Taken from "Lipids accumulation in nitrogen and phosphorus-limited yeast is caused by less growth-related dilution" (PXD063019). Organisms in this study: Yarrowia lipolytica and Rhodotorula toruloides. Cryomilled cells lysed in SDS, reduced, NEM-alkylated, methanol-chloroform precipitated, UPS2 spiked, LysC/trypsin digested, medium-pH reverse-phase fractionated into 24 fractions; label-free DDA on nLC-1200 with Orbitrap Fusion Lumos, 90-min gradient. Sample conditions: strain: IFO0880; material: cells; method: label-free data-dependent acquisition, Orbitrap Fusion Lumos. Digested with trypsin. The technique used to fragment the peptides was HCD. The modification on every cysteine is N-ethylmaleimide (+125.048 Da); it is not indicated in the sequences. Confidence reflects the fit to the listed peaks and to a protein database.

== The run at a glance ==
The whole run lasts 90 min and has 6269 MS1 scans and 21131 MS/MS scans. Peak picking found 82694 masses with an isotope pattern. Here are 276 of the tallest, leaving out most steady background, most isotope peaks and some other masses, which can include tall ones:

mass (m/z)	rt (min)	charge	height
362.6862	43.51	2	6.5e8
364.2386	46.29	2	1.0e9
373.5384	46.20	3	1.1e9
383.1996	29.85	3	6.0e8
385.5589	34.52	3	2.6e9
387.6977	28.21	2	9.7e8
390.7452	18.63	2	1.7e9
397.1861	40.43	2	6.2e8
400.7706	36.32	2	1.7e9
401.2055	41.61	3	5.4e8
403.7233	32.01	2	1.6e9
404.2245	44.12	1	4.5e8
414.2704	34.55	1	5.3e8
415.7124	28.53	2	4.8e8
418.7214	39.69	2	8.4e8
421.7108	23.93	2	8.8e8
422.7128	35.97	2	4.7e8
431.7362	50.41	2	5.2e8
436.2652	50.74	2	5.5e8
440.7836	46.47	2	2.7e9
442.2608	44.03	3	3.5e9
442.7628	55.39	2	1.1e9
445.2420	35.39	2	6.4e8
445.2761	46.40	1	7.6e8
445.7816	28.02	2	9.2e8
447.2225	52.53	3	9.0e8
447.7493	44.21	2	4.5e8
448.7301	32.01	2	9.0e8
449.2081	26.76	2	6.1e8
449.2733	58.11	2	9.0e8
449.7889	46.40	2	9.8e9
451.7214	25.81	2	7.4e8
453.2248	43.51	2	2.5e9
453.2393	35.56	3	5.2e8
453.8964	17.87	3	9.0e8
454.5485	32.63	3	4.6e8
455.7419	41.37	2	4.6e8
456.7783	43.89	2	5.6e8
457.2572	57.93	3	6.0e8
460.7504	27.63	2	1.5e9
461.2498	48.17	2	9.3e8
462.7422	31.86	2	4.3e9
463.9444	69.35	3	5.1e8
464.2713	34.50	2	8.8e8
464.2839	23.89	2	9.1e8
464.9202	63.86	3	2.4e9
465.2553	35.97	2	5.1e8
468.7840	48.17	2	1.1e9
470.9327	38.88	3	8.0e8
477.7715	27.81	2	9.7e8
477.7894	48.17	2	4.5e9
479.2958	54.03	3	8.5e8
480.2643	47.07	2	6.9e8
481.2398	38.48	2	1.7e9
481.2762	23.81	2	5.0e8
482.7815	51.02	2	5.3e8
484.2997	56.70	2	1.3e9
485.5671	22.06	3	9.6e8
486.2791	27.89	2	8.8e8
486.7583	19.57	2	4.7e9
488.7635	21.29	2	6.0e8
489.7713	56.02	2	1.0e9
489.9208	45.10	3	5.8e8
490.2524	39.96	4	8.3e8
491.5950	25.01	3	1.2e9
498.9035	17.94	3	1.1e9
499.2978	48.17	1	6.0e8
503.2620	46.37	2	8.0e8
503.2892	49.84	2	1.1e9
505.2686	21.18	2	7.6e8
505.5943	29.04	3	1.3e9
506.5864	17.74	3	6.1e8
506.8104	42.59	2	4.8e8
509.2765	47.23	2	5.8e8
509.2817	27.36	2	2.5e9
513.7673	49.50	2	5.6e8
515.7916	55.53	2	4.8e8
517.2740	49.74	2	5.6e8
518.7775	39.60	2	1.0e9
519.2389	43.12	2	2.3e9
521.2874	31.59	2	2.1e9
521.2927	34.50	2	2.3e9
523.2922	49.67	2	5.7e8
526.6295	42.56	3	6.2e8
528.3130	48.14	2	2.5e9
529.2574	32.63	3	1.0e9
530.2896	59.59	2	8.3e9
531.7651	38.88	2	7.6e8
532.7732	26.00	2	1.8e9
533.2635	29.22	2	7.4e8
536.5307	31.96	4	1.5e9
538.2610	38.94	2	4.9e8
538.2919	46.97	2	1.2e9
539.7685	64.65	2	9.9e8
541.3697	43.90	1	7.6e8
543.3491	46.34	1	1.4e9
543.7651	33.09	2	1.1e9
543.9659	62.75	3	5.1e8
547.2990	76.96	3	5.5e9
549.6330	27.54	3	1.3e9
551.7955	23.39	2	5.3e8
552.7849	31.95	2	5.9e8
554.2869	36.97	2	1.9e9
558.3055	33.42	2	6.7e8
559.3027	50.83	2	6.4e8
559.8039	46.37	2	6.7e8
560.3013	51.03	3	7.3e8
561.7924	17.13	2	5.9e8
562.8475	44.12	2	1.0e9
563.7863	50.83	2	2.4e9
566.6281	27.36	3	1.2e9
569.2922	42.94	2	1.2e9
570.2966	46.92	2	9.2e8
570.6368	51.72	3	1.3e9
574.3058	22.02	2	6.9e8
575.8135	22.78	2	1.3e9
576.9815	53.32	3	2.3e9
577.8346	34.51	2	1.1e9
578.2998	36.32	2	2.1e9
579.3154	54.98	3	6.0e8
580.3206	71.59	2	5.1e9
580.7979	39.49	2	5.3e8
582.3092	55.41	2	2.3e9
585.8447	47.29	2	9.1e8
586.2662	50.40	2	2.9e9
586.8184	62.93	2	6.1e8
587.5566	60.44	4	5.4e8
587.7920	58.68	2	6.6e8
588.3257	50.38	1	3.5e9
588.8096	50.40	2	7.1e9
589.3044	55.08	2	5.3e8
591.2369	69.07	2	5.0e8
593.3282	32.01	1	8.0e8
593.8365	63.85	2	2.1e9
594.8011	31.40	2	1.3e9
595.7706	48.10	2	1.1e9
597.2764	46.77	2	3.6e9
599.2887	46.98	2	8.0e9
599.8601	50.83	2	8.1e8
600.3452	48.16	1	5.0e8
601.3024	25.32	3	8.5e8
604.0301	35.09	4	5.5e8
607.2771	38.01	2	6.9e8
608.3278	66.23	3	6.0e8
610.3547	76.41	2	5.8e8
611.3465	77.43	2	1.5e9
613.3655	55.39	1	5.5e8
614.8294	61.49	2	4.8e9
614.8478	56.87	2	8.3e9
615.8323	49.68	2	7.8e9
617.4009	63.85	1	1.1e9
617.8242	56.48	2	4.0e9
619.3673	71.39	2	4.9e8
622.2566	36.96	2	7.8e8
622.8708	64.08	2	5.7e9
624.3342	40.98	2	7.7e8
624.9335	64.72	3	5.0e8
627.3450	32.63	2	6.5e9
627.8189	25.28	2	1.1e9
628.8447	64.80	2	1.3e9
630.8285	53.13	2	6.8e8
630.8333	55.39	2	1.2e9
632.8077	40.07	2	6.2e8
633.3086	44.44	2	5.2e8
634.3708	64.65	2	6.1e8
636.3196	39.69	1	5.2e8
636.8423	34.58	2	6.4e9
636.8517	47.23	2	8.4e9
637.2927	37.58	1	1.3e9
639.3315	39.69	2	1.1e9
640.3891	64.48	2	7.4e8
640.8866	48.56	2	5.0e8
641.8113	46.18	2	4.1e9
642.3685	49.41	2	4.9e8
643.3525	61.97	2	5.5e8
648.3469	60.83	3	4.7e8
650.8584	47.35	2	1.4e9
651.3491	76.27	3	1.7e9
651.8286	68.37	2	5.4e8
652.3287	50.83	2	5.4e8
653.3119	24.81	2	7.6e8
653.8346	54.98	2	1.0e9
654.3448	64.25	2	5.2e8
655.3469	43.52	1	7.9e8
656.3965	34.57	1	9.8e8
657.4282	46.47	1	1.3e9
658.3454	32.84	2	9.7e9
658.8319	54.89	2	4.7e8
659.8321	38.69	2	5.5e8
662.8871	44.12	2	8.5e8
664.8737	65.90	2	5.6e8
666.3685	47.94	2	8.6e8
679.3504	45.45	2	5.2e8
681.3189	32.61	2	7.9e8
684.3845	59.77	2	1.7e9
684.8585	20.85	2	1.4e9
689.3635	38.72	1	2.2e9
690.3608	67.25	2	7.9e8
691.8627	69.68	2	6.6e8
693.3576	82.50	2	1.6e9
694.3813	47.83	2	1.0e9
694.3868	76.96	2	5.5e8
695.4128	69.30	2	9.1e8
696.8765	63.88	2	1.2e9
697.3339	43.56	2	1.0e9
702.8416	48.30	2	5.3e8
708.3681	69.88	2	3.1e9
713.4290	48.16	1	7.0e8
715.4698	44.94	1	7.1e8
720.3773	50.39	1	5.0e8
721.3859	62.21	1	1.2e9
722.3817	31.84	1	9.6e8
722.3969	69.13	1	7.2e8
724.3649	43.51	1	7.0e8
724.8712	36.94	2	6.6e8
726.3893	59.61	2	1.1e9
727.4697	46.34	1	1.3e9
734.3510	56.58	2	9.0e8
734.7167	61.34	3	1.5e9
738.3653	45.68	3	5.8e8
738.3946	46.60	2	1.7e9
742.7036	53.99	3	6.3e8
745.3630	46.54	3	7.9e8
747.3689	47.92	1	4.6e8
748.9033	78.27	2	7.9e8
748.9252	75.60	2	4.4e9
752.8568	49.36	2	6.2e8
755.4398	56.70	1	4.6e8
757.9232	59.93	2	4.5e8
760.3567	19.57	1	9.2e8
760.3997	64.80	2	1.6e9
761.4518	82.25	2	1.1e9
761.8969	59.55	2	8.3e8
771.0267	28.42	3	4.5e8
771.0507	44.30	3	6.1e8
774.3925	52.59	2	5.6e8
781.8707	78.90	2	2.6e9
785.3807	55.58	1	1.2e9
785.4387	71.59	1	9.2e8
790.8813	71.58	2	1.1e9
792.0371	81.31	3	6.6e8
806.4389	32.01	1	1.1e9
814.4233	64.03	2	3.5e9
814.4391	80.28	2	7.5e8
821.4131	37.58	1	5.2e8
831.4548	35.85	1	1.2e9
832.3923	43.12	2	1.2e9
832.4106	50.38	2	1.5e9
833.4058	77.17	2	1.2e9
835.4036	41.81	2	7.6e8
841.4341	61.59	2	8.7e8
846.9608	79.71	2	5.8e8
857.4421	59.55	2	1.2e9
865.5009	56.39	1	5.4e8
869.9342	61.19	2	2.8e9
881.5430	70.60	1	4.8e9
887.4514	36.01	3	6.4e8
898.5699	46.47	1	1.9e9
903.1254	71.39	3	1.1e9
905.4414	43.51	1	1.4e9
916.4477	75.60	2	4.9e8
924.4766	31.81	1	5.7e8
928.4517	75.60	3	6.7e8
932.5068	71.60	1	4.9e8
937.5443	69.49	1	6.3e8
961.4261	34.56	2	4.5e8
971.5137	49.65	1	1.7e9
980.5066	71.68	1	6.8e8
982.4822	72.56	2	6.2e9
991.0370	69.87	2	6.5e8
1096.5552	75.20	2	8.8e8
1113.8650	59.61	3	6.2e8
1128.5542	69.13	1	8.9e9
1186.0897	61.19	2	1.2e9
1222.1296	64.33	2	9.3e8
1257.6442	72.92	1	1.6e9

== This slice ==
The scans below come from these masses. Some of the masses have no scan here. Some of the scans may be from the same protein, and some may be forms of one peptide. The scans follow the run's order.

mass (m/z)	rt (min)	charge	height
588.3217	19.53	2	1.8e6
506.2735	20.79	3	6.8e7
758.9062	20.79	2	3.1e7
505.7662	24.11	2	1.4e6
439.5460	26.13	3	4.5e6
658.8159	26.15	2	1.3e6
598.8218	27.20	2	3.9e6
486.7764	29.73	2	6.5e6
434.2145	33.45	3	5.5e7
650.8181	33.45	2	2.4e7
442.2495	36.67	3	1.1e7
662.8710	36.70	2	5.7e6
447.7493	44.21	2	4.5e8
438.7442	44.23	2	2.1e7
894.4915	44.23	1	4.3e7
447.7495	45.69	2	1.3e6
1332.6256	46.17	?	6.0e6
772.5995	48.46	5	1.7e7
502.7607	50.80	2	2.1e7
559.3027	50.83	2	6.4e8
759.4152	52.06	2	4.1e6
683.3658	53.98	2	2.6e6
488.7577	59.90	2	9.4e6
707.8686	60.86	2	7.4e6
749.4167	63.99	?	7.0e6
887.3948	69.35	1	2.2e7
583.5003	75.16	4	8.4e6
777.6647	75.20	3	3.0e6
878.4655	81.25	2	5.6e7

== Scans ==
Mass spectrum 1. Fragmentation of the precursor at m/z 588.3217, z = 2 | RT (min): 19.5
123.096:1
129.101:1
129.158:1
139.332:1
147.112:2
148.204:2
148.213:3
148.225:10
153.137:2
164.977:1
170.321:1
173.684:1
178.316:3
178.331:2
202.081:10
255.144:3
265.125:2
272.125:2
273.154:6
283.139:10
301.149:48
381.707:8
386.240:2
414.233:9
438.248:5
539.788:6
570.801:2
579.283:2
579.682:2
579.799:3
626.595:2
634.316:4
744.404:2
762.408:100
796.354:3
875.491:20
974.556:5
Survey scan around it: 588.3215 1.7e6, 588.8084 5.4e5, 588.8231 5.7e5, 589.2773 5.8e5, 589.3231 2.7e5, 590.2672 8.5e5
Candidate: NSVIPSSTSRK (0.90)
Source protein: a variant or close relative of serine--tRNA ligase (Rt10032_c05g2323, A0A511KEF5)
Assignments: 129.101 is y1-H2O, 147.112 is y1, 202.081 is b2, 272.125 is PSS internal, 273.154 is a3, 283.139 is b3-H2O, 301.149 is b3, 381.707 is y7++, 386.240 is a4, 414.233 is b4, 438.248 is y8++, 762.408 is y7, 875.491 is y8, 974.556 is y9

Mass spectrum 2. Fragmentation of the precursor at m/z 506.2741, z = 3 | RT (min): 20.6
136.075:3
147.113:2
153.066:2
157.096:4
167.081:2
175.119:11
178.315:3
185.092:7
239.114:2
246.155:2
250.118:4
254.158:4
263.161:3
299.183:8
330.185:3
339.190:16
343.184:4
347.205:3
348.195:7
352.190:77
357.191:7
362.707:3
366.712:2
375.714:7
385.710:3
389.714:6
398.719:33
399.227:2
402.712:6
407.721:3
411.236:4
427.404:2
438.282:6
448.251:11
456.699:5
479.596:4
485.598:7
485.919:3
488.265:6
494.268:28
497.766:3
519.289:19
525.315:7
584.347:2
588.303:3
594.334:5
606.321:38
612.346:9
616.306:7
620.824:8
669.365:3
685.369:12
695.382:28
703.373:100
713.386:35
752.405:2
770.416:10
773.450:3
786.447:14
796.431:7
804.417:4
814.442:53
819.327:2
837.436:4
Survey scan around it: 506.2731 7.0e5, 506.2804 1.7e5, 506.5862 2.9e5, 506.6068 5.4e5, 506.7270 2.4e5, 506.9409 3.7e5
Candidate: RPLASSTTPSATTAR (0.99)
Source protein: BY PROTMAP: gi|647401328|emb|CDR47500.1| RHTO0S14e04324g1_1 [Rhodosporidium toruloides] (FGENESH: predicted gene_2.675, A0A0K3CAS6)
Assignments: 157.096 is PS-CO internal, 167.081 is PS-H2O internal, 175.119 is y1, 185.092 is PS internal, 246.155 is y2, 254.158 is b2, 263.161 is b5++, 343.184 is y7-H2O++, 347.205 is y3, 348.195 is b7-H2O++, 352.190 is y7++, 398.719 is b8-H2O++, 402.712 is y8++, 407.721 is b8++, 438.282 is b4, 448.251 is y4, 519.289 is y5, 525.315 is b5, 584.347 is a6, 588.303 is y6-H2O, 594.334 is b6-H2O, 606.321 is y6, 612.346 is b6, 685.369 is y7-H2O, 695.382 is b7-H2O, 703.373 is y7, 713.386 is b7, 786.447 is a8, 796.431 is b8-H2O, 804.417 is y8, 814.442 is b8

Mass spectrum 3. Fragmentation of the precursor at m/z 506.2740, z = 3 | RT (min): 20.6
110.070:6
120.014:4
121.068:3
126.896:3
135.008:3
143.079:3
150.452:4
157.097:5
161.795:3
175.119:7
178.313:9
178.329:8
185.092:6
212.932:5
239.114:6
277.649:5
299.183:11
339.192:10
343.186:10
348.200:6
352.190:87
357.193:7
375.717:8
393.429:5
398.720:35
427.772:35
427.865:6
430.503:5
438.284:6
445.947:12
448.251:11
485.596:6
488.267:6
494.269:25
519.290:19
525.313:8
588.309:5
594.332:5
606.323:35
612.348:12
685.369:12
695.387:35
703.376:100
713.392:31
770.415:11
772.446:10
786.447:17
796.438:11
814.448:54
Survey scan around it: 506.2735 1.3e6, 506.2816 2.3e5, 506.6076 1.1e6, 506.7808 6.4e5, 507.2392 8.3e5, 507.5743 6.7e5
The same precursor as scan 2 and at about the same time. The peaks in common include scan 2's b7, b8, y1, y4, y5, y6, y7 and y7++.
Candidate: RPLASSTTPSATTAR (0.99)
Source protein: BY PROTMAP: gi|647401328|emb|CDR47500.1| RHTO0S14e04324g1_1 [Rhodosporidium toruloides] (FGENESH: predicted gene_2.675, A0A0K3CAS6)
Assignments: 157.097 is PS-CO internal, 175.119 is y1, 185.092 is PS internal, 343.186 is y7-H2O++, 348.200 is b7-H2O++, 352.190 is y7++, 398.720 is b8-H2O++, 438.284 is b4, 448.251 is y4, 519.290 is y5, 525.313 is b5, 588.309 is y6-H2O, 594.332 is b6-H2O, 606.323 is y6, 612.348 is b6, 685.369 is y7-H2O, 695.387 is b7-H2O, 703.376 is y7, 713.392 is b7, 786.447 is a8, 796.438 is b8-H2O, 814.448 is b8

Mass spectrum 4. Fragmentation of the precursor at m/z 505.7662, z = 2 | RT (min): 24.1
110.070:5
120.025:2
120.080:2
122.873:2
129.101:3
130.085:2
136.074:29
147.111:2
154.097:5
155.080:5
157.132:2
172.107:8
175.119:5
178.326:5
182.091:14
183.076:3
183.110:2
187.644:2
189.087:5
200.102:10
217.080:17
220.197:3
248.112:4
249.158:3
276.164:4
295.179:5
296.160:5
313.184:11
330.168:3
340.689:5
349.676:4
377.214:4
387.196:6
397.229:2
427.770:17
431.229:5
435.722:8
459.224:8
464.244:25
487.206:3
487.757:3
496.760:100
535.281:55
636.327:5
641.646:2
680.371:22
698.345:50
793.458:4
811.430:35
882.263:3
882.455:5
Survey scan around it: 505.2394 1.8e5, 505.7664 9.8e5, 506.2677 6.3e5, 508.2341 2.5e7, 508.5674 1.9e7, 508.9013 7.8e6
Candidate: QALYASTTR (0.99)
Source protein: BY PROTMAP: gi|472586193|gb|EMS23721.1| elongation factor 3 [Rhodosporidium toruloides NP11] gi|647397721|emb|CDR40957.1| RHTO0S05e09714g1_1 [Rhodosporidium toruloides] (FGENESH: predicted gene_12.262, A0A0K3CSR9)
Assignments: 136.074 is imm. Y, 172.107 is a2, 175.119 is y1, 182.091 is b2-H2O, 183.076 is b2-NH3, 189.087 is ST internal, 200.102 is b2, 276.164 is y2, 295.179 is b3-H2O, 296.160 is b3-NH3, 313.184 is b3, 349.676 is y6++, 377.214 is y3, 459.224 is b4-NH3, 464.244 is y4, 496.760 is prec-H2O++, 535.281 is y5, 698.345 is y6, 811.430 is y7, 882.455 is y8

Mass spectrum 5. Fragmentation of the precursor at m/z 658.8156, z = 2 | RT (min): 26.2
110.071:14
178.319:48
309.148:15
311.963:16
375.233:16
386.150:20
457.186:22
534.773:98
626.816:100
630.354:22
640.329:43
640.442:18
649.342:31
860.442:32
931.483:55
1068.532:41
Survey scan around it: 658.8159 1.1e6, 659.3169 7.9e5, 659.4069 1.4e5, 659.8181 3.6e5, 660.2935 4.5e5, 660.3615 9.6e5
Candidate: TM[Oxidation]HAQELDSIR (0.90)
Source protein: BY PROTMAP: gi|647401328|emb|CDR47500.1| RHTO0S14e04324g1_1 [Rhodosporidium toruloides] (FGENESH: predicted gene_2.675, A0A0K3CAS6)
Assignments: 110.071 is imm. H, 375.233 is y3, 386.150 is b3, 457.186 is b4, 534.773 is y9++, 626.816 is prec-CH4SO++, 860.442 is y7, 931.483 is y8, 1068.532 is y9

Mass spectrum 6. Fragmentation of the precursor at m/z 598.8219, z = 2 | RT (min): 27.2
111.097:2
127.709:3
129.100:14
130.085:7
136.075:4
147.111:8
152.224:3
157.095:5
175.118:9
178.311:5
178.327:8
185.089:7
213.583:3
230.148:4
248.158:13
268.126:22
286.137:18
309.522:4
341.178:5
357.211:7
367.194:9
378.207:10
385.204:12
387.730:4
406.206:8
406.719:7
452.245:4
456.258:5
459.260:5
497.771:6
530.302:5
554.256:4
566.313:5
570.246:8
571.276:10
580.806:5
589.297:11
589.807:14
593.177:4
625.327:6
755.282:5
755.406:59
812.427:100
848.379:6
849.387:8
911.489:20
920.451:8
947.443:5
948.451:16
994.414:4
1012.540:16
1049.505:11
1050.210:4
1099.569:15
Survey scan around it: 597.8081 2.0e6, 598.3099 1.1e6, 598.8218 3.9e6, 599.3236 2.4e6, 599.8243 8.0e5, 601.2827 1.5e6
Candidate: PSTVGPGAAAGGVR (0.99)
Source protein: BY PROTMAP: gi|647401328|emb|CDR47500.1| RHTO0S14e04324g1_1 [Rhodosporidium toruloides] (FGENESH: predicted gene_2.675, A0A0K3CAS6)
Assignments: 157.095 is a2, 175.118 is y1, 185.089 is b2, 268.126 is b3-H2O, 286.137 is b3, 357.211 is a4, 367.194 is b4-H2O, 378.207 is y9++, 385.204 is b4, 406.719 is y10++, 456.258 is y11++, 459.260 is y5, 497.771 is y12-H2O++, 530.302 is y6, 589.807 is prec-H2O++, 755.406 is y9, 812.427 is y10, 911.489 is y11, 1012.540 is y12, 1099.569 is y13

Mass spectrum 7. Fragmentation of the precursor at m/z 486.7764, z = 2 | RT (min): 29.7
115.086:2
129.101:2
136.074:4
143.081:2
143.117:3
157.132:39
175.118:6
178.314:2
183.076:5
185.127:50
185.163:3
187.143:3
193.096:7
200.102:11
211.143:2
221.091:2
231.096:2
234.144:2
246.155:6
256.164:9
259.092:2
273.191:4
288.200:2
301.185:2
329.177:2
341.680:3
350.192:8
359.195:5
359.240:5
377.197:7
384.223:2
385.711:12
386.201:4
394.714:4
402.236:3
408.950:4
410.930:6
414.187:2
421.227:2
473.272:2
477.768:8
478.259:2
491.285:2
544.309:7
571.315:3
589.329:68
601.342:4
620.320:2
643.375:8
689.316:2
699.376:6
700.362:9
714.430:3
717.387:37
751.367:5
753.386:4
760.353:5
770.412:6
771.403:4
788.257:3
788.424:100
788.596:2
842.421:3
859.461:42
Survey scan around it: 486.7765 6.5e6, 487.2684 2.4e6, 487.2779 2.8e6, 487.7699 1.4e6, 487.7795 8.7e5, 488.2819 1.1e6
Candidate: LAAQTELAR (0.99)
Source protein: GTP binding protein (AAT19DRAFT_13351, A0A2T0AE97)
Assignments: 115.086 is AA-CO internal, 143.081 is AA internal, 157.132 is a2, 175.118 is y1, 185.127 is b2, 200.102 is AQ internal, 231.096 is TE internal, 246.155 is y2, 256.164 is b3, 350.192 is y6-H2O++, 359.195 is y6++, 359.240 is y3, 384.223 is b4, 385.711 is y7-H2O++, 386.201 is y7-NH3++, 394.714 is y7++, 421.227 is y8-H2O++, 477.768 is prec-H2O++, 478.259 is prec-NH3++, 571.315 is y5-H2O, 589.329 is y5, 699.376 is y6-H2O, 700.362 is y6-NH3, 717.387 is y6, 770.412 is y7-H2O, 771.403 is y7-NH3, 788.424 is y7, 859.461 is y8

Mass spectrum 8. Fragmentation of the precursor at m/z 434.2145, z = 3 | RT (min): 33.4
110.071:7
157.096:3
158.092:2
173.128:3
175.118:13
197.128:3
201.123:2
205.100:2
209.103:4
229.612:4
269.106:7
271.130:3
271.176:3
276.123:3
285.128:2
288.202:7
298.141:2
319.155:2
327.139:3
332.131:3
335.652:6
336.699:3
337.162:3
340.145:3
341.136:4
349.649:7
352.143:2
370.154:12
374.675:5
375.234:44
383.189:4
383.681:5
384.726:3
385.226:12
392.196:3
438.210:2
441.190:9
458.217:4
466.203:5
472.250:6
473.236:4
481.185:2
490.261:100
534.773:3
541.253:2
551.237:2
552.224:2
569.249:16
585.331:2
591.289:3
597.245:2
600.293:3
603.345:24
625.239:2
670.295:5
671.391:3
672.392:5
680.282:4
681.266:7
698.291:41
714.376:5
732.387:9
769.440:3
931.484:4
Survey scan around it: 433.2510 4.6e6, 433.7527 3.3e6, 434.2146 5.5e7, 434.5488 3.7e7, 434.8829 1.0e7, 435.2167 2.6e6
Relative to scan 5, the neutral mass is about 15.99 Da lighter. Recurring here: that scan's y3, y8 and y9++. Shifted by that mass: that scan's b3 to 370.154, b4 to 441.190.
Candidate: TMHAQELDSIR (0.99)
Source protein: BY PROTMAP: gi|647401328|emb|CDR47500.1| RHTO0S14e04324g1_1 [Rhodosporidium toruloides] (FGENESH: predicted gene_2.675, A0A0K3CAS6)
Assignments: 110.071 is imm. H, 158.092 is y1-NH3, 173.128 is SI-CO internal, 175.118 is y1, 201.123 is SI internal, 205.100 is a2, 209.103 is HA internal, 269.106 is MH internal, 271.176 is y2-NH3, 276.123 is b5-H2O++, 285.128 is b5++, 288.202 is y2, 337.162 is HAQ internal, 340.145 is MHA internal, 341.136 is b6-NH3++, 349.649 is b6++, 352.143 is b3-H2O, 370.154 is b3, 375.234 is y3, 441.190 is b4, 466.203 is HAQE internal, 472.250 is y4-H2O, 473.236 is y4-NH3, 490.261 is y4, 534.773 is y9++, 541.253 is a5, 551.237 is b5-H2O, 552.224 is b5-NH3, 569.249 is b5, 585.331 is y5-H2O, 591.289 is y10-H2O++, 600.293 is y10++, 603.345 is y5, 670.295 is a6, 680.282 is b6-H2O, 681.266 is b6-NH3, 698.291 is b6, 714.376 is y6-H2O, 732.387 is y6, 931.484 is y8

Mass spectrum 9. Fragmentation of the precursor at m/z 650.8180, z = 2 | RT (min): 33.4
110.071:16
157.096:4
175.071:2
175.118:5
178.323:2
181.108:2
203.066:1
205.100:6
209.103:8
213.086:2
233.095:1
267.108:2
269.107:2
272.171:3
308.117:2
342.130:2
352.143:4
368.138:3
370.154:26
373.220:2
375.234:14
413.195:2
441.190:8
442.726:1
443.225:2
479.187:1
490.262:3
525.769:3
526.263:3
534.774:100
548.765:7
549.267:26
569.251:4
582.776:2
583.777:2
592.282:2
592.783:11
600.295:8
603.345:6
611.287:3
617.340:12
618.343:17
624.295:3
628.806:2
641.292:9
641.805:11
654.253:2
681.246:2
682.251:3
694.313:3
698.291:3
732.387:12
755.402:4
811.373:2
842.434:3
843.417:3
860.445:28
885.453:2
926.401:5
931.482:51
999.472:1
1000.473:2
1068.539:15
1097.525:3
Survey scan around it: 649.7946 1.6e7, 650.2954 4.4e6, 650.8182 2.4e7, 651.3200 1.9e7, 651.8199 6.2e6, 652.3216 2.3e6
The same neutral mass as scan 8, in a different charge state and at about the same time. The peaks in common include that scan's y1, y3, y4, y5, y6, y8, y9++ and y10++.
Candidate: TMHAQELDSIR (0.99)
Source protein: BY PROTMAP: gi|647401328|emb|CDR47500.1| RHTO0S14e04324g1_1 [Rhodosporidium toruloides] (FGENESH: predicted gene_2.675, A0A0K3CAS6)
Assignments: 110.071 is imm. H, 175.071 is DS-CO internal, 175.118 is y1, 181.108 is HA-CO internal, 203.066 is DS internal, 205.100 is a2, 209.103 is HA internal, 233.095 is b2, 269.107 is MH internal, 352.143 is b3-H2O, 370.154 is b3, 375.234 is y3, 413.195 is a4, 441.190 is b4, 490.262 is y4, 525.769 is y9-H2O++, 526.263 is y9-NH3++, 534.774 is y9++, 569.251 is b5, 600.295 is y10++, 603.345 is y5, 698.291 is b6, 732.387 is y6, 811.373 is b7, 842.434 is y7-H2O, 843.417 is y7-NH3, 860.445 is y7, 926.401 is b8, 931.482 is y8, 1068.539 is y9

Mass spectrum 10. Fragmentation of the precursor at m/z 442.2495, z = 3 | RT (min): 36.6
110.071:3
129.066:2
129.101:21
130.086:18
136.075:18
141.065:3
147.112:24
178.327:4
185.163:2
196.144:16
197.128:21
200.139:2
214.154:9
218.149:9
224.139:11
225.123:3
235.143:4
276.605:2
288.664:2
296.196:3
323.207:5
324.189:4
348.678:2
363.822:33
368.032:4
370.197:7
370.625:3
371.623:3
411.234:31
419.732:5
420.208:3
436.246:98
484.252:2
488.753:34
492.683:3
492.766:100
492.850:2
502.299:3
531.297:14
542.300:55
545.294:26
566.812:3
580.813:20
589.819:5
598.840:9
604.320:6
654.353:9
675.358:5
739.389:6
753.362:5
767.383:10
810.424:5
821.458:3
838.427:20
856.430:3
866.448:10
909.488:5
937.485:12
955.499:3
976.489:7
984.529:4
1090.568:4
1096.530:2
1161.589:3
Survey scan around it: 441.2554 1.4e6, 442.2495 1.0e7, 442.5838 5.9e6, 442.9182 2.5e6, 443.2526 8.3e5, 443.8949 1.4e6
Candidate: QLVYYRGNLAK (0.99)
Source protein: BY PROTMAP: gi|472586193|gb|EMS23721.1| elongation factor 3 [Rhodosporidium toruloides NP11] gi|647397721|emb|CDR40957.1| RHTO0S05e09714g1_1 [Rhodosporidium toruloides] (FGENESH: predicted gene_12.262, A0A0K3CSR9)
Assignments: 129.101 is y1-H2O, 130.086 is y1-NH3, 136.075 is imm. Y, 147.112 is y1, 200.139 is y2-H2O, 214.154 is a2, 218.149 is y2, 224.139 is b2-H2O, 225.123 is b2-NH3, 323.207 is b3-H2O, 324.189 is b3-NH3, 411.234 is y7++, 436.246 is prec-H2O+++, 484.252 is y8-NH3++, 488.753 is b8-H2O++, 492.766 is y8++, 502.299 is y5, 542.300 is y9++, 545.294 is b9-H2O++, 580.813 is b10-H2O++, 589.819 is b10++, 598.840 is y10++, 821.458 is y7, 976.489 is b8-H2O, 984.529 is y8, 1090.568 is b9-NH3, 1161.589 is b10-NH3

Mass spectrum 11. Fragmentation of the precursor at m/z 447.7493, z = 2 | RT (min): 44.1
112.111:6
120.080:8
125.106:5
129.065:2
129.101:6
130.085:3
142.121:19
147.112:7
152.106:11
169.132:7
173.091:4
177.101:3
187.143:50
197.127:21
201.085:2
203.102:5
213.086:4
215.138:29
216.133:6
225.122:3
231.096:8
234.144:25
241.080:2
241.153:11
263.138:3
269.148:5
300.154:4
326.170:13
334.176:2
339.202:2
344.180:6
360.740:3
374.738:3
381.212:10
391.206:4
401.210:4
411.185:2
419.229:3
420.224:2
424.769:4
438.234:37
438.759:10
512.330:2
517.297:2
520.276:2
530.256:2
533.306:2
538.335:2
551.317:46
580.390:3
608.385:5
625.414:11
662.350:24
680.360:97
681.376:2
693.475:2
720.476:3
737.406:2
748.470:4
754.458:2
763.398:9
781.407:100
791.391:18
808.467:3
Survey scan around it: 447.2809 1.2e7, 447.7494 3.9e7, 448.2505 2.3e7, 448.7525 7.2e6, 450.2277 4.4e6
Candidate: LTELGFSK (0.99)
Source protein: BY PROTMAP: gi|472586193|gb|EMS23721.1| elongation factor 3 [Rhodosporidium toruloides NP11] gi|647397721|emb|CDR40957.1| RHTO0S05e09714g1_1 [Rhodosporidium toruloides] (FGENESH: predicted gene_12.262, A0A0K3CSR9)
Assignments: 120.080 is imm. F, 129.101 is y1-H2O, 130.085 is y1-NH3, 147.112 is y1, 187.143 is a2, 197.127 is b2-H2O, 203.102 is TE-CO internal, 213.086 is TE-H2O internal, 215.138 is b2, 216.133 is y2-H2O, 231.096 is TE internal, 234.144 is y2, 300.154 is ELG internal, 326.170 is b3-H2O, 344.180 is b3, 381.212 is y3, 391.206 is y7++, 420.224 is y4-H2O, 438.234 is y4, 533.306 is y5-H2O, 551.317 is y5, 662.350 is y6-H2O, 680.360 is y6, 763.398 is y7-H2O, 781.407 is y7

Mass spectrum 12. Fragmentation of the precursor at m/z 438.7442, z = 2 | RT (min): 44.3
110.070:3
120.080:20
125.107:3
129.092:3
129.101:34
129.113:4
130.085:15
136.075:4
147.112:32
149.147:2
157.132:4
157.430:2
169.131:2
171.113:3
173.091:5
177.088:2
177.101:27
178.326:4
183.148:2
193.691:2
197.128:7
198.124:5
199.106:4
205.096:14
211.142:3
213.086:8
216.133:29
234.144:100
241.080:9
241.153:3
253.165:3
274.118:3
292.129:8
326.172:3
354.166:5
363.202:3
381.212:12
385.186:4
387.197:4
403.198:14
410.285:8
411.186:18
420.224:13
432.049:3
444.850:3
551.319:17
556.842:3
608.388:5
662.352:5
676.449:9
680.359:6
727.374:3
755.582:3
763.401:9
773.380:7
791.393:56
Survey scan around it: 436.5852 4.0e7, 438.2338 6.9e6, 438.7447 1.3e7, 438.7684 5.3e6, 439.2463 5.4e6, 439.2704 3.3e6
Relative to scan 11, the neutral mass is about 18.01 Da lighter. Recurring here: that scan's y1, y2, y3, y5 and y6. Shifted by that mass: that scan's b2 to 197.128, b3 to 326.172, y7 to 763.401.
Candidate: LT[Dehydrated]ELGFSK (0.80); or LTELGFS[Dehydrated]K (0.05)
The site of the modification is ambiguous.
Source protein: BY PROTMAP: gi|472586193|gb|EMS23721.1| elongation factor 3 [Rhodosporidium toruloides NP11] gi|647397721|emb|CDR40957.1| RHTO0S05e09714g1_1 [Rhodosporidium toruloides] (FGENESH: predicted gene_12.262, A0A0K3CSR9)
Assignments, taking the likeliest candidate: 120.080 is imm. F, 129.101 is y1-H2O, 130.085 is y1-NH3, 147.112 is y1, 169.131 is a2, 171.113 is LG internal, 177.101 is GF-CO internal, 197.128 is b2, 205.096 is GF internal, 213.086 is T[Dehydrated]E internal, 216.133 is y2-H2O, 234.144 is y2, 274.118 is GFS-H2O internal, 292.129 is GFS internal, 326.172 is b3, 363.202 is y3-H2O, 381.212 is y3, 420.224 is y4-H2O, 551.319 is y5, 662.352 is y6-H2O, 680.359 is y6, 763.401 is y7

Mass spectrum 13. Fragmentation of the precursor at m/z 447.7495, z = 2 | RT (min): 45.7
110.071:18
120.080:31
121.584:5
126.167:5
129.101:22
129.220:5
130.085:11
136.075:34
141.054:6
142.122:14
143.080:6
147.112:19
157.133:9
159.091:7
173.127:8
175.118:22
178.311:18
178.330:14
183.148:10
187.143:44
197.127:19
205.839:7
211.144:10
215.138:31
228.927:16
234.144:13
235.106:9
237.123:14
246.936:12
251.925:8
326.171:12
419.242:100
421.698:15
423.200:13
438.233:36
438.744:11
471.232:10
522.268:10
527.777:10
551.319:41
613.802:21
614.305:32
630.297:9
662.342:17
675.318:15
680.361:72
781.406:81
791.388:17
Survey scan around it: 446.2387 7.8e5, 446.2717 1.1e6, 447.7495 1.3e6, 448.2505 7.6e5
Same precursor as scan 11, but 2 min later. The peaks in common include scan 11's b2, y1, y2, y4, y5, y6 and y7.
Candidate: LTELGFSK (0.99)
Source protein: BY PROTMAP: gi|472586193|gb|EMS23721.1| elongation factor 3 [Rhodosporidium toruloides NP11] gi|647397721|emb|CDR40957.1| RHTO0S05e09714g1_1 [Rhodosporidium toruloides] (FGENESH: predicted gene_12.262, A0A0K3CSR9)
Assignments: 120.080 is imm. F, 129.101 is y1-H2O, 130.085 is y1-NH3, 147.112 is y1, 187.143 is a2, 197.127 is b2-H2O, 215.138 is b2, 234.144 is y2, 235.106 is FS internal, 326.171 is b3-H2O, 438.233 is y4, 438.744 is prec-H2O++, 551.319 is y5, 662.342 is y6-H2O, 680.361 is y6, 781.406 is y7

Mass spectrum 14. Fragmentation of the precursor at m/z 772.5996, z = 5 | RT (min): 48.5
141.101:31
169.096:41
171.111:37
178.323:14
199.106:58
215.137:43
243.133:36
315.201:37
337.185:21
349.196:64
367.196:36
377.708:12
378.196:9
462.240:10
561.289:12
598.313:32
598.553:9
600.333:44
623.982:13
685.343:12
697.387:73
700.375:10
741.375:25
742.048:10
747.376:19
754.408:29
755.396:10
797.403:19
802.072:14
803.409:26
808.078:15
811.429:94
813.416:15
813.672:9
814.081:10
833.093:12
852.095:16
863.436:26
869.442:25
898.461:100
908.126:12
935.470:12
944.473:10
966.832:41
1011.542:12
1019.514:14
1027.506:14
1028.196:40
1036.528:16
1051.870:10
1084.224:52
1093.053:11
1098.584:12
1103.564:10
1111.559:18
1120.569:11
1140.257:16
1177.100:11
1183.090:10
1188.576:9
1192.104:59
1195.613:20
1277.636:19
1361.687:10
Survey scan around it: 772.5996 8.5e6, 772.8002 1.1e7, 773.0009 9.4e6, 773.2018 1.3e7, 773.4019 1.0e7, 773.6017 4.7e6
Candidate: LEPTPAPAPSPPAHLPTSPRPGHSPSSPSLSGGPPSTPAK (0.90)
Source protein: Conserved oligomeric Golgi complex subunit 7 (FGENESH: predicted gene_13.88, A0A0K3CNY2)
Assignments: 141.101 is PA-CO internal, 169.096 is PA internal, 171.111 is PT-CO internal, 199.106 is PT internal, 215.137 is a2, 243.133 is b2, 315.201 is y3, 337.185 is PAPA internal, 349.196 is y7++, 367.196 is PTPA internal, 377.708 is y8++, 598.313 is y13++, 600.333 is y6, 685.343 is y15++, 697.387 is y7, 754.408 is y8, 811.429 is y9, 898.461 is y10, 966.832 is y30+++, 1011.542 is y11, 1028.196 is y32+++, 1051.870 is y33+++, 1084.224 is y34+++, 1093.053 is y23++, 1098.584 is y12, 1140.257 is y36+++, 1183.090 is y25-H2O++, 1192.104 is y25++, 1195.613 is y13

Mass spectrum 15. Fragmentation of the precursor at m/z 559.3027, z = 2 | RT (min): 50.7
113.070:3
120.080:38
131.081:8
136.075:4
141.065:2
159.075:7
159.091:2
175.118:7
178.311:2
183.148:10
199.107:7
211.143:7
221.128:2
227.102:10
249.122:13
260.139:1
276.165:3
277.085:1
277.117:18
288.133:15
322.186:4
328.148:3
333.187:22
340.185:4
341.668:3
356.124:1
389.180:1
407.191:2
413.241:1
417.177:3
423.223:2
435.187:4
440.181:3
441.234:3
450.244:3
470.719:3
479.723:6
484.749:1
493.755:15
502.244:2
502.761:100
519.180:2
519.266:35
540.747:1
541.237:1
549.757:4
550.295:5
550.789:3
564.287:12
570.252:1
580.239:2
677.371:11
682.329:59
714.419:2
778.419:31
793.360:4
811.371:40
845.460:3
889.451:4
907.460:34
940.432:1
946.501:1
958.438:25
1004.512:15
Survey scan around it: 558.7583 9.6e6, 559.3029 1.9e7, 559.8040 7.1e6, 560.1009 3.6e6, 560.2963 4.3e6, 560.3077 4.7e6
Candidate: LPETLNQFR (0.99)
Source protein: PRA1 family protein (AAT19DRAFT_13506, A0A2T0AES1)
Assignments: 120.080 is imm. F, 175.118 is y1, 183.148 is a2, 199.107 is PE-CO internal, 211.143 is b2, 227.102 is PE internal, 322.186 is y2, 328.148 is PET internal, 340.185 is b3, 413.241 is a4, 423.223 is b4-H2O, 441.234 is b4, 450.244 is y3, 493.755 is y8-H2O++, 502.761 is y8++, 550.295 is prec-H2O++, 550.789 is prec-NH3++, 564.287 is y4, 677.371 is y5, 778.419 is y6, 889.451 is y7-H2O, 907.460 is y7, 1004.512 is y8

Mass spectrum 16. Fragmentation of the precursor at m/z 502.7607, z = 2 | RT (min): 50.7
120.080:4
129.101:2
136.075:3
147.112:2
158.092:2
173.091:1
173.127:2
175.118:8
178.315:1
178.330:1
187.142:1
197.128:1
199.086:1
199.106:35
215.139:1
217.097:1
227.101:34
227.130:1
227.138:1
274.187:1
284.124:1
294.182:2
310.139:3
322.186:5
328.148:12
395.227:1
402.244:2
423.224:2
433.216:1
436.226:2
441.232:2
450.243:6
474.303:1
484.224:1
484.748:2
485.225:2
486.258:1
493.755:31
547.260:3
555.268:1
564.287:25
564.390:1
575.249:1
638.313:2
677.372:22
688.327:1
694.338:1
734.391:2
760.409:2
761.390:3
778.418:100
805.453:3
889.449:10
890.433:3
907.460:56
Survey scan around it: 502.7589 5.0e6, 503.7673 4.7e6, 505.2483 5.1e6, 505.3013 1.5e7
Against scan 15, the neutral mass is about 113.08 Da lighter. The two peak together, so the shorter may have broken off the longer in the ion source. Recurring here: that scan's y1, y2, y3, y4, y5, y6 and y7. Shifted by that mass: that scan's b3 to 227.101 (b2 here), b4 to 328.148 (b3 here).
Candidate: PETLNQFR (0.99)
Source protein: PRA1 family protein (AAT19DRAFT_13506, A0A2T0AES1)
Assignments: 120.080 is imm. F, 158.092 is y1-NH3, 175.118 is y1, 187.142 is TL-CO internal, 197.128 is TL-H2O internal, 199.106 is a2, 215.139 is TL internal, 227.101 is b2, 310.139 is b3-H2O, 322.186 is y2, 328.148 is b3, 423.224 is b4-H2O, 433.216 is y3-NH3, 441.232 is b4, 450.243 is y3, 493.755 is prec-H2O++, 547.260 is y4-NH3, 555.268 is b5, 564.287 is y4, 677.372 is y5, 760.409 is y6-H2O, 761.390 is y6-NH3, 778.418 is y6, 889.449 is y7-H2O, 890.433 is y7-NH3, 907.460 is y7

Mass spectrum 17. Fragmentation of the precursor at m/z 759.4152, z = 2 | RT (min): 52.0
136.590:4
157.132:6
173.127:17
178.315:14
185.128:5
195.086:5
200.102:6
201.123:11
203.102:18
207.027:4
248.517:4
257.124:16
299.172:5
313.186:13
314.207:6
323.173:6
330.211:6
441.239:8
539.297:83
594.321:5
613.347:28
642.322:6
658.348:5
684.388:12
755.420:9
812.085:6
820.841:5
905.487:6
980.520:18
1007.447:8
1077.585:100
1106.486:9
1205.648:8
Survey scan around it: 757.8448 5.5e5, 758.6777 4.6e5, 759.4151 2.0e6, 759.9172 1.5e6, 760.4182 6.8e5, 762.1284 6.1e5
Candidate: ALQQPPQAAPPMLR (0.99)
Source protein: Conserved oligomeric Golgi complex subunit 7 (FGENESH: predicted gene_13.88, A0A0K3CNY2)
Assignments: 157.132 is a2, 185.128 is b2, 200.102 is QA internal, 257.124 is QQ internal, 313.186 is b3, 323.173 is QPP internal, 441.239 is b4, 539.297 is y10++, 613.347 is y5, 684.388 is y6, 755.420 is y7, 905.487 is b9, 980.520 is y9, 1077.585 is y10, 1205.648 is y11

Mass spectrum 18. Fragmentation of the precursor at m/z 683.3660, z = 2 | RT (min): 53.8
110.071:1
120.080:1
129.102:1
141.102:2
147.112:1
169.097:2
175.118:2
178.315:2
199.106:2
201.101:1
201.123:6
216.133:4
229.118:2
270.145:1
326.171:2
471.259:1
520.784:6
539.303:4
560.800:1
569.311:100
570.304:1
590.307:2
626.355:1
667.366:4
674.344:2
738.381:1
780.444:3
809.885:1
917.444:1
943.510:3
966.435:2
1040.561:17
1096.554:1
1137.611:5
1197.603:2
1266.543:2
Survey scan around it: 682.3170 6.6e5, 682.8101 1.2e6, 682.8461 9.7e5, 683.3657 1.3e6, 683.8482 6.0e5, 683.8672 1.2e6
Candidate: DLPPYIQGVAHR (0.99)
Source protein: BY PROTMAP: gi|472580641|gb|EMS18425.1| NADH:ubiquinone oxidoreductase 21kD subunit [Rhodosporidium toruloides NP11] gi|647397128|emb|CDR39920.1| RHTO0S04e12024g1_1 [Rhodosporidium toruloides] (FGENESH: predicted gene_8.473, A0A0K3CJC5)
Assignments: 110.071 is imm. H, 175.118 is y1, 201.123 is a2, 229.118 is b2, 326.171 is b3, 471.259 is LPPY internal, 520.784 is y9++, 539.303 is y5, 560.800 is y10-NH3++, 569.311 is y10++, 667.366 is y6, 780.444 is y7, 943.510 is y8, 1040.561 is y9, 1137.611 is y10

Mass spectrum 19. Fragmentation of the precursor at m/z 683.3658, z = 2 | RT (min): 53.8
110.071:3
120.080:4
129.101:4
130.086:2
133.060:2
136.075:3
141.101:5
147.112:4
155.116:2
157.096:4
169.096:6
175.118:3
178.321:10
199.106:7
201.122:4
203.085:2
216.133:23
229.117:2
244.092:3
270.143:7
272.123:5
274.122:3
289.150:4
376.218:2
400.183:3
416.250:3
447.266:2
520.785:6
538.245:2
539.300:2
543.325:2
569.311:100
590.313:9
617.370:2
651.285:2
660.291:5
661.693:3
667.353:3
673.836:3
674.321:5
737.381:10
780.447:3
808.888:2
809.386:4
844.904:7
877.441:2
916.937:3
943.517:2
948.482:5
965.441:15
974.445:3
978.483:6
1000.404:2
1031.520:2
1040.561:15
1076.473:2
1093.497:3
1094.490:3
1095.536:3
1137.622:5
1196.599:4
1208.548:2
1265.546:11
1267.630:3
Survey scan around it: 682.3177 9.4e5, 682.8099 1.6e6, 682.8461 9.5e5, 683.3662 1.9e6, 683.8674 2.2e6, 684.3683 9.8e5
Same precursor as scan 18 and at about the same time. Recurring here: that scan's y5, y6, y7, y8, y9, y9++, y10 and y10++.
Candidate: DLPPYIQGVAHR (0.99)
Source protein: BY PROTMAP: gi|472580641|gb|EMS18425.1| NADH:ubiquinone oxidoreductase 21kD subunit [Rhodosporidium toruloides NP11] gi|647397128|emb|CDR39920.1| RHTO0S04e12024g1_1 [Rhodosporidium toruloides] (FGENESH: predicted gene_8.473, A0A0K3CJC5)
Assignments: 110.071 is imm. H, 136.075 is imm. Y, 175.118 is y1, 201.122 is a2, 229.117 is b2, 520.785 is y9++, 539.300 is y5, 569.311 is y10++, 667.353 is y6, 780.447 is y7, 943.517 is y8, 1040.561 is y9, 1137.622 is y10

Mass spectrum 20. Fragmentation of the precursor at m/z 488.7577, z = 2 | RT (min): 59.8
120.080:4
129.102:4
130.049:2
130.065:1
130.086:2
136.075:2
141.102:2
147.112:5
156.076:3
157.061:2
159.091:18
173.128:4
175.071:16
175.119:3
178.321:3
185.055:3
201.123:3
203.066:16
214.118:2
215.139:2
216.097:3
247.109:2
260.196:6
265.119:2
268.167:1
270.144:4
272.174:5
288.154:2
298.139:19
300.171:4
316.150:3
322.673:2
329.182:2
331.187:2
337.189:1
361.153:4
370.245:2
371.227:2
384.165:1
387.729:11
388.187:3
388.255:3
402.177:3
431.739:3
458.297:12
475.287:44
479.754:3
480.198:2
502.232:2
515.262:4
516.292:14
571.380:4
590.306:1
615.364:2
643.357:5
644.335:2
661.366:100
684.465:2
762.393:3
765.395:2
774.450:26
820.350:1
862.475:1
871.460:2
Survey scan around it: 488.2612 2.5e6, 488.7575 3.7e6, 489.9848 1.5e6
Candidate: N[Deamidated]SLWSQLK (0.95)
Source protein: BY PROTMAP: gi|472580641|gb|EMS18425.1| NADH:ubiquinone oxidoreductase 21kD subunit [Rhodosporidium toruloides NP11] gi|647397128|emb|CDR39920.1| RHTO0S04e12024g1_1 [Rhodosporidium toruloides] (FGENESH: predicted gene_8.473, A0A0K3CJC5)
Assignments: 129.102 is y1-H2O, 130.086 is y1-NH3, 147.112 is y1, 159.091 is imm. W, 173.128 is SL-CO internal, 175.071 is a2, 185.055 is b2-H2O, 201.123 is SL internal, 203.066 is b2, 216.097 is SQ internal, 260.196 is y2, 272.174 is LW-CO internal, 288.154 is a3, 298.139 is b3-H2O, 300.171 is LW internal, 316.150 is b3, 322.673 is y5-NH3++, 329.182 is SQL internal, 331.187 is y5++, 370.245 is y3-H2O, 371.227 is y3-NH3, 384.165 is WSQ-H2O internal, 387.729 is y6++, 388.255 is y3, 402.177 is WSQ internal, 475.287 is y4, 479.754 is prec-H2O++, 502.232 is b4, 515.262 is LWSQ internal, 643.357 is y5-H2O, 644.335 is y5-NH3, 661.366 is y5, 774.450 is y6

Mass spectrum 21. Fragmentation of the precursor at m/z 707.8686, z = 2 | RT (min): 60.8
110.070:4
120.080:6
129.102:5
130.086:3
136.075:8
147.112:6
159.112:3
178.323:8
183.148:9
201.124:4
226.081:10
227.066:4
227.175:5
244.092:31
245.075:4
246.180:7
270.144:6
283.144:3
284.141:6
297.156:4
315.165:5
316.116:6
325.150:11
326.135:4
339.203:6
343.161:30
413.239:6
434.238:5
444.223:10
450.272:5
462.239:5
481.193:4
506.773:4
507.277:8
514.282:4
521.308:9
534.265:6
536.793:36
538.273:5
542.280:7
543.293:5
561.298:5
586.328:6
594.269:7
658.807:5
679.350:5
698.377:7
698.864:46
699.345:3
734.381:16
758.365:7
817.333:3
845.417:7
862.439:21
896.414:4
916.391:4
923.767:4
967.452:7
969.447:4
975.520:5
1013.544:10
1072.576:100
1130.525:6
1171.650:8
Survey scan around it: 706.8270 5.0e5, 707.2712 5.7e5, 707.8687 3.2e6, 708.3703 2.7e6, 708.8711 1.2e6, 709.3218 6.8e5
Candidate: QDVPIQSLSGGWK (0.99)
Source protein: BY PROTMAP: gi|472586193|gb|EMS23721.1| elongation factor 3 [Rhodosporidium toruloides NP11] gi|647397721|emb|CDR40957.1| RHTO0S05e09714g1_1 [Rhodosporidium toruloides] (FGENESH: predicted gene_12.262, A0A0K3CSR9)
Assignments: 129.102 is y1-H2O, 130.086 is y1-NH3, 147.112 is y1, 201.124 is SL internal, 226.081 is b2-H2O, 227.066 is b2-NH3, 244.092 is b2, 315.165 is a3, 325.150 is b3-H2O, 326.135 is b3-NH3, 339.203 is PIQ internal, 343.161 is b3, 534.265 is y5, 536.793 is y10++, 586.328 is y11++, 698.864 is prec-H2O++, 734.381 is y7, 845.417 is y8-NH3, 862.439 is y8, 975.520 is y9, 1072.576 is y10, 1171.650 is y11

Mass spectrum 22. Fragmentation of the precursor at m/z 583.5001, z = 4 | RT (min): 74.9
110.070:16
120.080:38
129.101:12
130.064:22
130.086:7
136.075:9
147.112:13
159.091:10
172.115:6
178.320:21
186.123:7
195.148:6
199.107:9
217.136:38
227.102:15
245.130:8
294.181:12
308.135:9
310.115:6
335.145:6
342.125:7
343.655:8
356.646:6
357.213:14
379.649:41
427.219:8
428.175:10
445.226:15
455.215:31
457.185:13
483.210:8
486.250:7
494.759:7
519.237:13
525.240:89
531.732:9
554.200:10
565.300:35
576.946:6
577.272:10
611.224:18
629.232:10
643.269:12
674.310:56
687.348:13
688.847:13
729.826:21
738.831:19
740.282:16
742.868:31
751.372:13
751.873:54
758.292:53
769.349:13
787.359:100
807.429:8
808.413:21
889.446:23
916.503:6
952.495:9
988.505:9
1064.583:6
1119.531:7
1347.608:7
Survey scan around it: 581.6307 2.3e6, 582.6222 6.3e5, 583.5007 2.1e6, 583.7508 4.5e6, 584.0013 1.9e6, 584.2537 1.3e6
Candidate: FGHDWDPECMVHDETLFK (0.99)
Source protein: Spliceosomal protein DIB1 (Rt10032_c02g0675, A0A511K8H6)
Assignments: 110.070 is imm. H, 120.080 is imm. F, 129.101 is y1-H2O, 130.086 is y1-NH3, 147.112 is y1, 159.091 is imm. W, 199.107 is PE-CO internal, 227.102 is PE internal, 294.181 is y2, 310.115 is GHD internal, 379.649 is b6++, 428.175 is b7++, 445.226 is y7++, 457.185 is b4, 486.250 is y8-NH3++, 494.759 is y8++, 525.240 is y12+++, 554.200 is HDWD internal, 643.269 is b5, 674.310 is y10++, 729.826 is y11-H2O++, 738.831 is y11++, 740.282 is b6-H2O, 758.292 is b6, 787.359 is y12++, 889.446 is y7, 988.505 is y8, 1347.608 is y10

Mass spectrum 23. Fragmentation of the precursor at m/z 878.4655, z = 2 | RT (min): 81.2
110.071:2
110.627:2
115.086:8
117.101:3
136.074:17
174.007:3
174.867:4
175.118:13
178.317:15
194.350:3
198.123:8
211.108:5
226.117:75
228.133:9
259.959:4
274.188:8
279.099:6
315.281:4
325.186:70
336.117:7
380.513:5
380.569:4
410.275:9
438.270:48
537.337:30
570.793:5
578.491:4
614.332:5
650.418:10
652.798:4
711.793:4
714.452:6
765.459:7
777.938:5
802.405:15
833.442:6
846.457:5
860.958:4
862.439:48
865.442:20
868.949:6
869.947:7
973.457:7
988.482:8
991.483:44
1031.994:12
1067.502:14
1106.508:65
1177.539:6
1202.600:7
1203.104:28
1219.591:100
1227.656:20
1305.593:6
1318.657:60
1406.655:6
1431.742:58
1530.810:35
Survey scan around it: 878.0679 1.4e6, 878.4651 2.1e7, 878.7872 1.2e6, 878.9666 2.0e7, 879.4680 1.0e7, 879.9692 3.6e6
Candidate: PQVLVLDEPTNFLDR (0.99)
Source protein: BY PROTMAP: gi|472586193|gb|EMS23721.1| elongation factor 3 [Rhodosporidium toruloides NP11] gi|647397721|emb|CDR40957.1| RHTO0S05e09714g1_1 [Rhodosporidium toruloides] (FGENESH: predicted gene_12.262, A0A0K3CSR9)
Assignments: 175.118 is y1, 198.123 is a2, 226.117 is b2, 228.133 is QV internal, 325.186 is b3, 410.275 is a4, 438.270 is b4, 537.337 is b5, 650.418 is b6, 862.439 is y7, 869.947 is prec-NH3++, 991.483 is y8, 1106.508 is y9, 1219.591 is y10, 1318.657 is y11, 1431.742 is y12, 1530.810 is y13

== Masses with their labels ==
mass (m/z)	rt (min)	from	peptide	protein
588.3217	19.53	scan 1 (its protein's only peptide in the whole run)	NSVIPSSTSRK	a variant or close relative of serine--tRNA ligase (A0A511KEF5) (rests on one peptide)
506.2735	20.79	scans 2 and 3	RPLASSTTPSATTAR	BY PROTMAP: gi|647401328|emb|CDR47500.1| RHTO0S14e04324g1_1 [Rhodosporidium toruloides] (A0A0K3CAS6)
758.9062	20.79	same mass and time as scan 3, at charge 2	RPLASSTTPSATTAR	BY PROTMAP: gi|647401328|emb|CDR47500.1| RHTO0S14e04324g1_1 [Rhodosporidium toruloides] (A0A0K3CAS6)
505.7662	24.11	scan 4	QALYASTTR	BY PROTMAP: gi|472586193|gb|EMS23721.1| elongation factor 3 [Rhodosporidium toruloides NP11] gi|647397721|emb|CDR40957.1| RHTO0S05e09714g1_1 [Rhodosporidium toruloides] (A0A0K3CSR9)
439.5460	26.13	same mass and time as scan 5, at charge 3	TM[Oxidation]HAQELDSIR	BY PROTMAP: gi|647401328|emb|CDR47500.1| RHTO0S14e04324g1_1 [Rhodosporidium toruloides] (A0A0K3CAS6)
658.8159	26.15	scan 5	TM[Oxidation]HAQELDSIR	BY PROTMAP: gi|647401328|emb|CDR47500.1| RHTO0S14e04324g1_1 [Rhodosporidium toruloides] (A0A0K3CAS6)
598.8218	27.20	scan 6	PSTVGPGAAAGGVR	BY PROTMAP: gi|647401328|emb|CDR47500.1| RHTO0S14e04324g1_1 [Rhodosporidium toruloides] (A0A0K3CAS6)
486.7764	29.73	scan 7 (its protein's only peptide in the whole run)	LAAQTELAR	GTP binding protein (A0A2T0AE97) (rests on one peptide)
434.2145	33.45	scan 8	TMHAQELDSIR	BY PROTMAP: gi|647401328|emb|CDR47500.1| RHTO0S14e04324g1_1 [Rhodosporidium toruloides] (A0A0K3CAS6)
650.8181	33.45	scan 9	TMHAQELDSIR	BY PROTMAP: gi|647401328|emb|CDR47500.1| RHTO0S14e04324g1_1 [Rhodosporidium toruloides] (A0A0K3CAS6)
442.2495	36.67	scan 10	QLVYYRGNLAK	BY PROTMAP: gi|472586193|gb|EMS23721.1| elongation factor 3 [Rhodosporidium toruloides NP11] gi|647397721|emb|CDR40957.1| RHTO0S05e09714g1_1 [Rhodosporidium toruloides] (A0A0K3CSR9)
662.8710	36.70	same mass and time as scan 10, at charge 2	QLVYYRGNLAK	BY PROTMAP: gi|472586193|gb|EMS23721.1| elongation factor 3 [Rhodosporidium toruloides NP11] gi|647397721|emb|CDR40957.1| RHTO0S05e09714g1_1 [Rhodosporidium toruloides] (A0A0K3CSR9)
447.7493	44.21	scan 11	LTELGFSK	BY PROTMAP: gi|472586193|gb|EMS23721.1| elongation factor 3 [Rhodosporidium toruloides NP11] gi|647397721|emb|CDR40957.1| RHTO0S05e09714g1_1 [Rhodosporidium toruloides] (A0A0K3CSR9)
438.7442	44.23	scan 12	LT[Dehydrated]ELGFSK (site uncertain)	BY PROTMAP: gi|472586193|gb|EMS23721.1| elongation factor 3 [Rhodosporidium toruloides NP11] gi|647397721|emb|CDR40957.1| RHTO0S05e09714g1_1 [Rhodosporidium toruloides] (A0A0K3CSR9)
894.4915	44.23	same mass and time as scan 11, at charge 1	LTELGFSK	BY PROTMAP: gi|472586193|gb|EMS23721.1| elongation factor 3 [Rhodosporidium toruloides NP11] gi|647397721|emb|CDR40957.1| RHTO0S05e09714g1_1 [Rhodosporidium toruloides] (A0A0K3CSR9)
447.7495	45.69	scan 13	LTELGFSK	BY PROTMAP: gi|472586193|gb|EMS23721.1| elongation factor 3 [Rhodosporidium toruloides NP11] gi|647397721|emb|CDR40957.1| RHTO0S05e09714g1_1 [Rhodosporidium toruloides] (A0A0K3CSR9)
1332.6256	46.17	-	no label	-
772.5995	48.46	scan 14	LEPTPAPAPSPPAHLPTSPRPGHSPSSPSLSGGPPSTPAK	Conserved oligomeric Golgi complex subunit 7 (A0A0K3CNY2)
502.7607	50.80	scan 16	PETLNQFR	PRA1 family protein (A0A2T0AES1)
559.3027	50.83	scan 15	LPETLNQFR	PRA1 family protein (A0A2T0AES1)
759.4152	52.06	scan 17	ALQQPPQAAPPMLR	Conserved oligomeric Golgi complex subunit 7 (A0A0K3CNY2)
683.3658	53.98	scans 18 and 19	DLPPYIQGVAHR	BY PROTMAP: gi|472580641|gb|EMS18425.1| NADH:ubiquinone oxidoreductase 21kD subunit [Rhodosporidium toruloides NP11] gi|647397128|emb|CDR39920.1| RHTO0S04e12024g1_1 [Rhodosporidium toruloides] (A0A0K3CJC5)
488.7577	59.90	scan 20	N[Deamidated]SLWSQLK	BY PROTMAP: gi|472580641|gb|EMS18425.1| NADH:ubiquinone oxidoreductase 21kD subunit [Rhodosporidium toruloides NP11] gi|647397128|emb|CDR39920.1| RHTO0S04e12024g1_1 [Rhodosporidium toruloides] (A0A0K3CJC5)
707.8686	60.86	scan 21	QDVPIQSLSGGWK	BY PROTMAP: gi|472586193|gb|EMS23721.1| elongation factor 3 [Rhodosporidium toruloides NP11] gi|647397721|emb|CDR40957.1| RHTO0S05e09714g1_1 [Rhodosporidium toruloides] (A0A0K3CSR9)
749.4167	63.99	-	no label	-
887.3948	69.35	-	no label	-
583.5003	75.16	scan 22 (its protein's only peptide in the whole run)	FGHDWDPECMVHDETLFK	Spliceosomal protein DIB1 (A0A511K8H6) (rests on one peptide)
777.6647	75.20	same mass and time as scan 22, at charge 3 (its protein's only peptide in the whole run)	FGHDWDPECMVHDETLFK	Spliceosomal protein DIB1 (A0A511K8H6) (rests on one peptide)
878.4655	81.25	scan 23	PQVLVLDEPTNFLDR	BY PROTMAP: gi|472586193|gb|EMS23721.1| elongation factor 3 [Rhodosporidium toruloides NP11] gi|647397721|emb|CDR40957.1| RHTO0S05e09714g1_1 [Rhodosporidium toruloides] (A0A0K3CSR9)

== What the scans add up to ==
- Scans 2, 3, 5, 6, 8 and 9: 3 peptides of BY PROTMAP: gi|647401328|emb|CDR47500.1| RHTO0S14e04324g1_1 [Rhodosporidium toruloides] (FGENESH: predicted gene_2.675, A0A0K3CAS6). These scans cover residues 165-178, 286-300 and 594-604 of its 995 residues.
- Scans 4, 10, 11, 12, 13, 21 and 23: 5 peptides of BY PROTMAP: gi|472586193|gb|EMS23721.1| elongation factor 3 [Rhodosporidium toruloides NP11] gi|647397721|emb|CDR40957.1| RHTO0S05e09714g1_1 [Rhodosporidium toruloides] (FGENESH: predicted gene_12.262, A0A0K3CSR9). These scans cover residues 18-26, 554-566, 635-645, 851-858 and 923-937 of its 1117 residues.
- Scans 14 and 17: 2 peptides of Conserved oligomeric Golgi complex subunit 7 (FGENESH: predicted gene_13.88, A0A0K3CNY2). These scans cover residues 393-432 and 846-859 of its 1013 residues.
- Scans 15 and 16: 2 peptides of PRA1 family protein (AAT19DRAFT_13506, A0A2T0AES1). These scans cover residues 10-18 of its 166 residues.
- Scans 18, 19 and 20: 2 peptides of BY PROTMAP: gi|472580641|gb|EMS18425.1| NADH:ubiquinone oxidoreductase 21kD subunit [Rhodosporidium toruloides NP11] gi|647397128|emb|CDR39920.1| RHTO0S04e12024g1_1 [Rhodosporidium toruloides] (FGENESH: predicted gene_8.473, A0A0K3CJC5). These scans cover residues 124-143 of its 169 residues.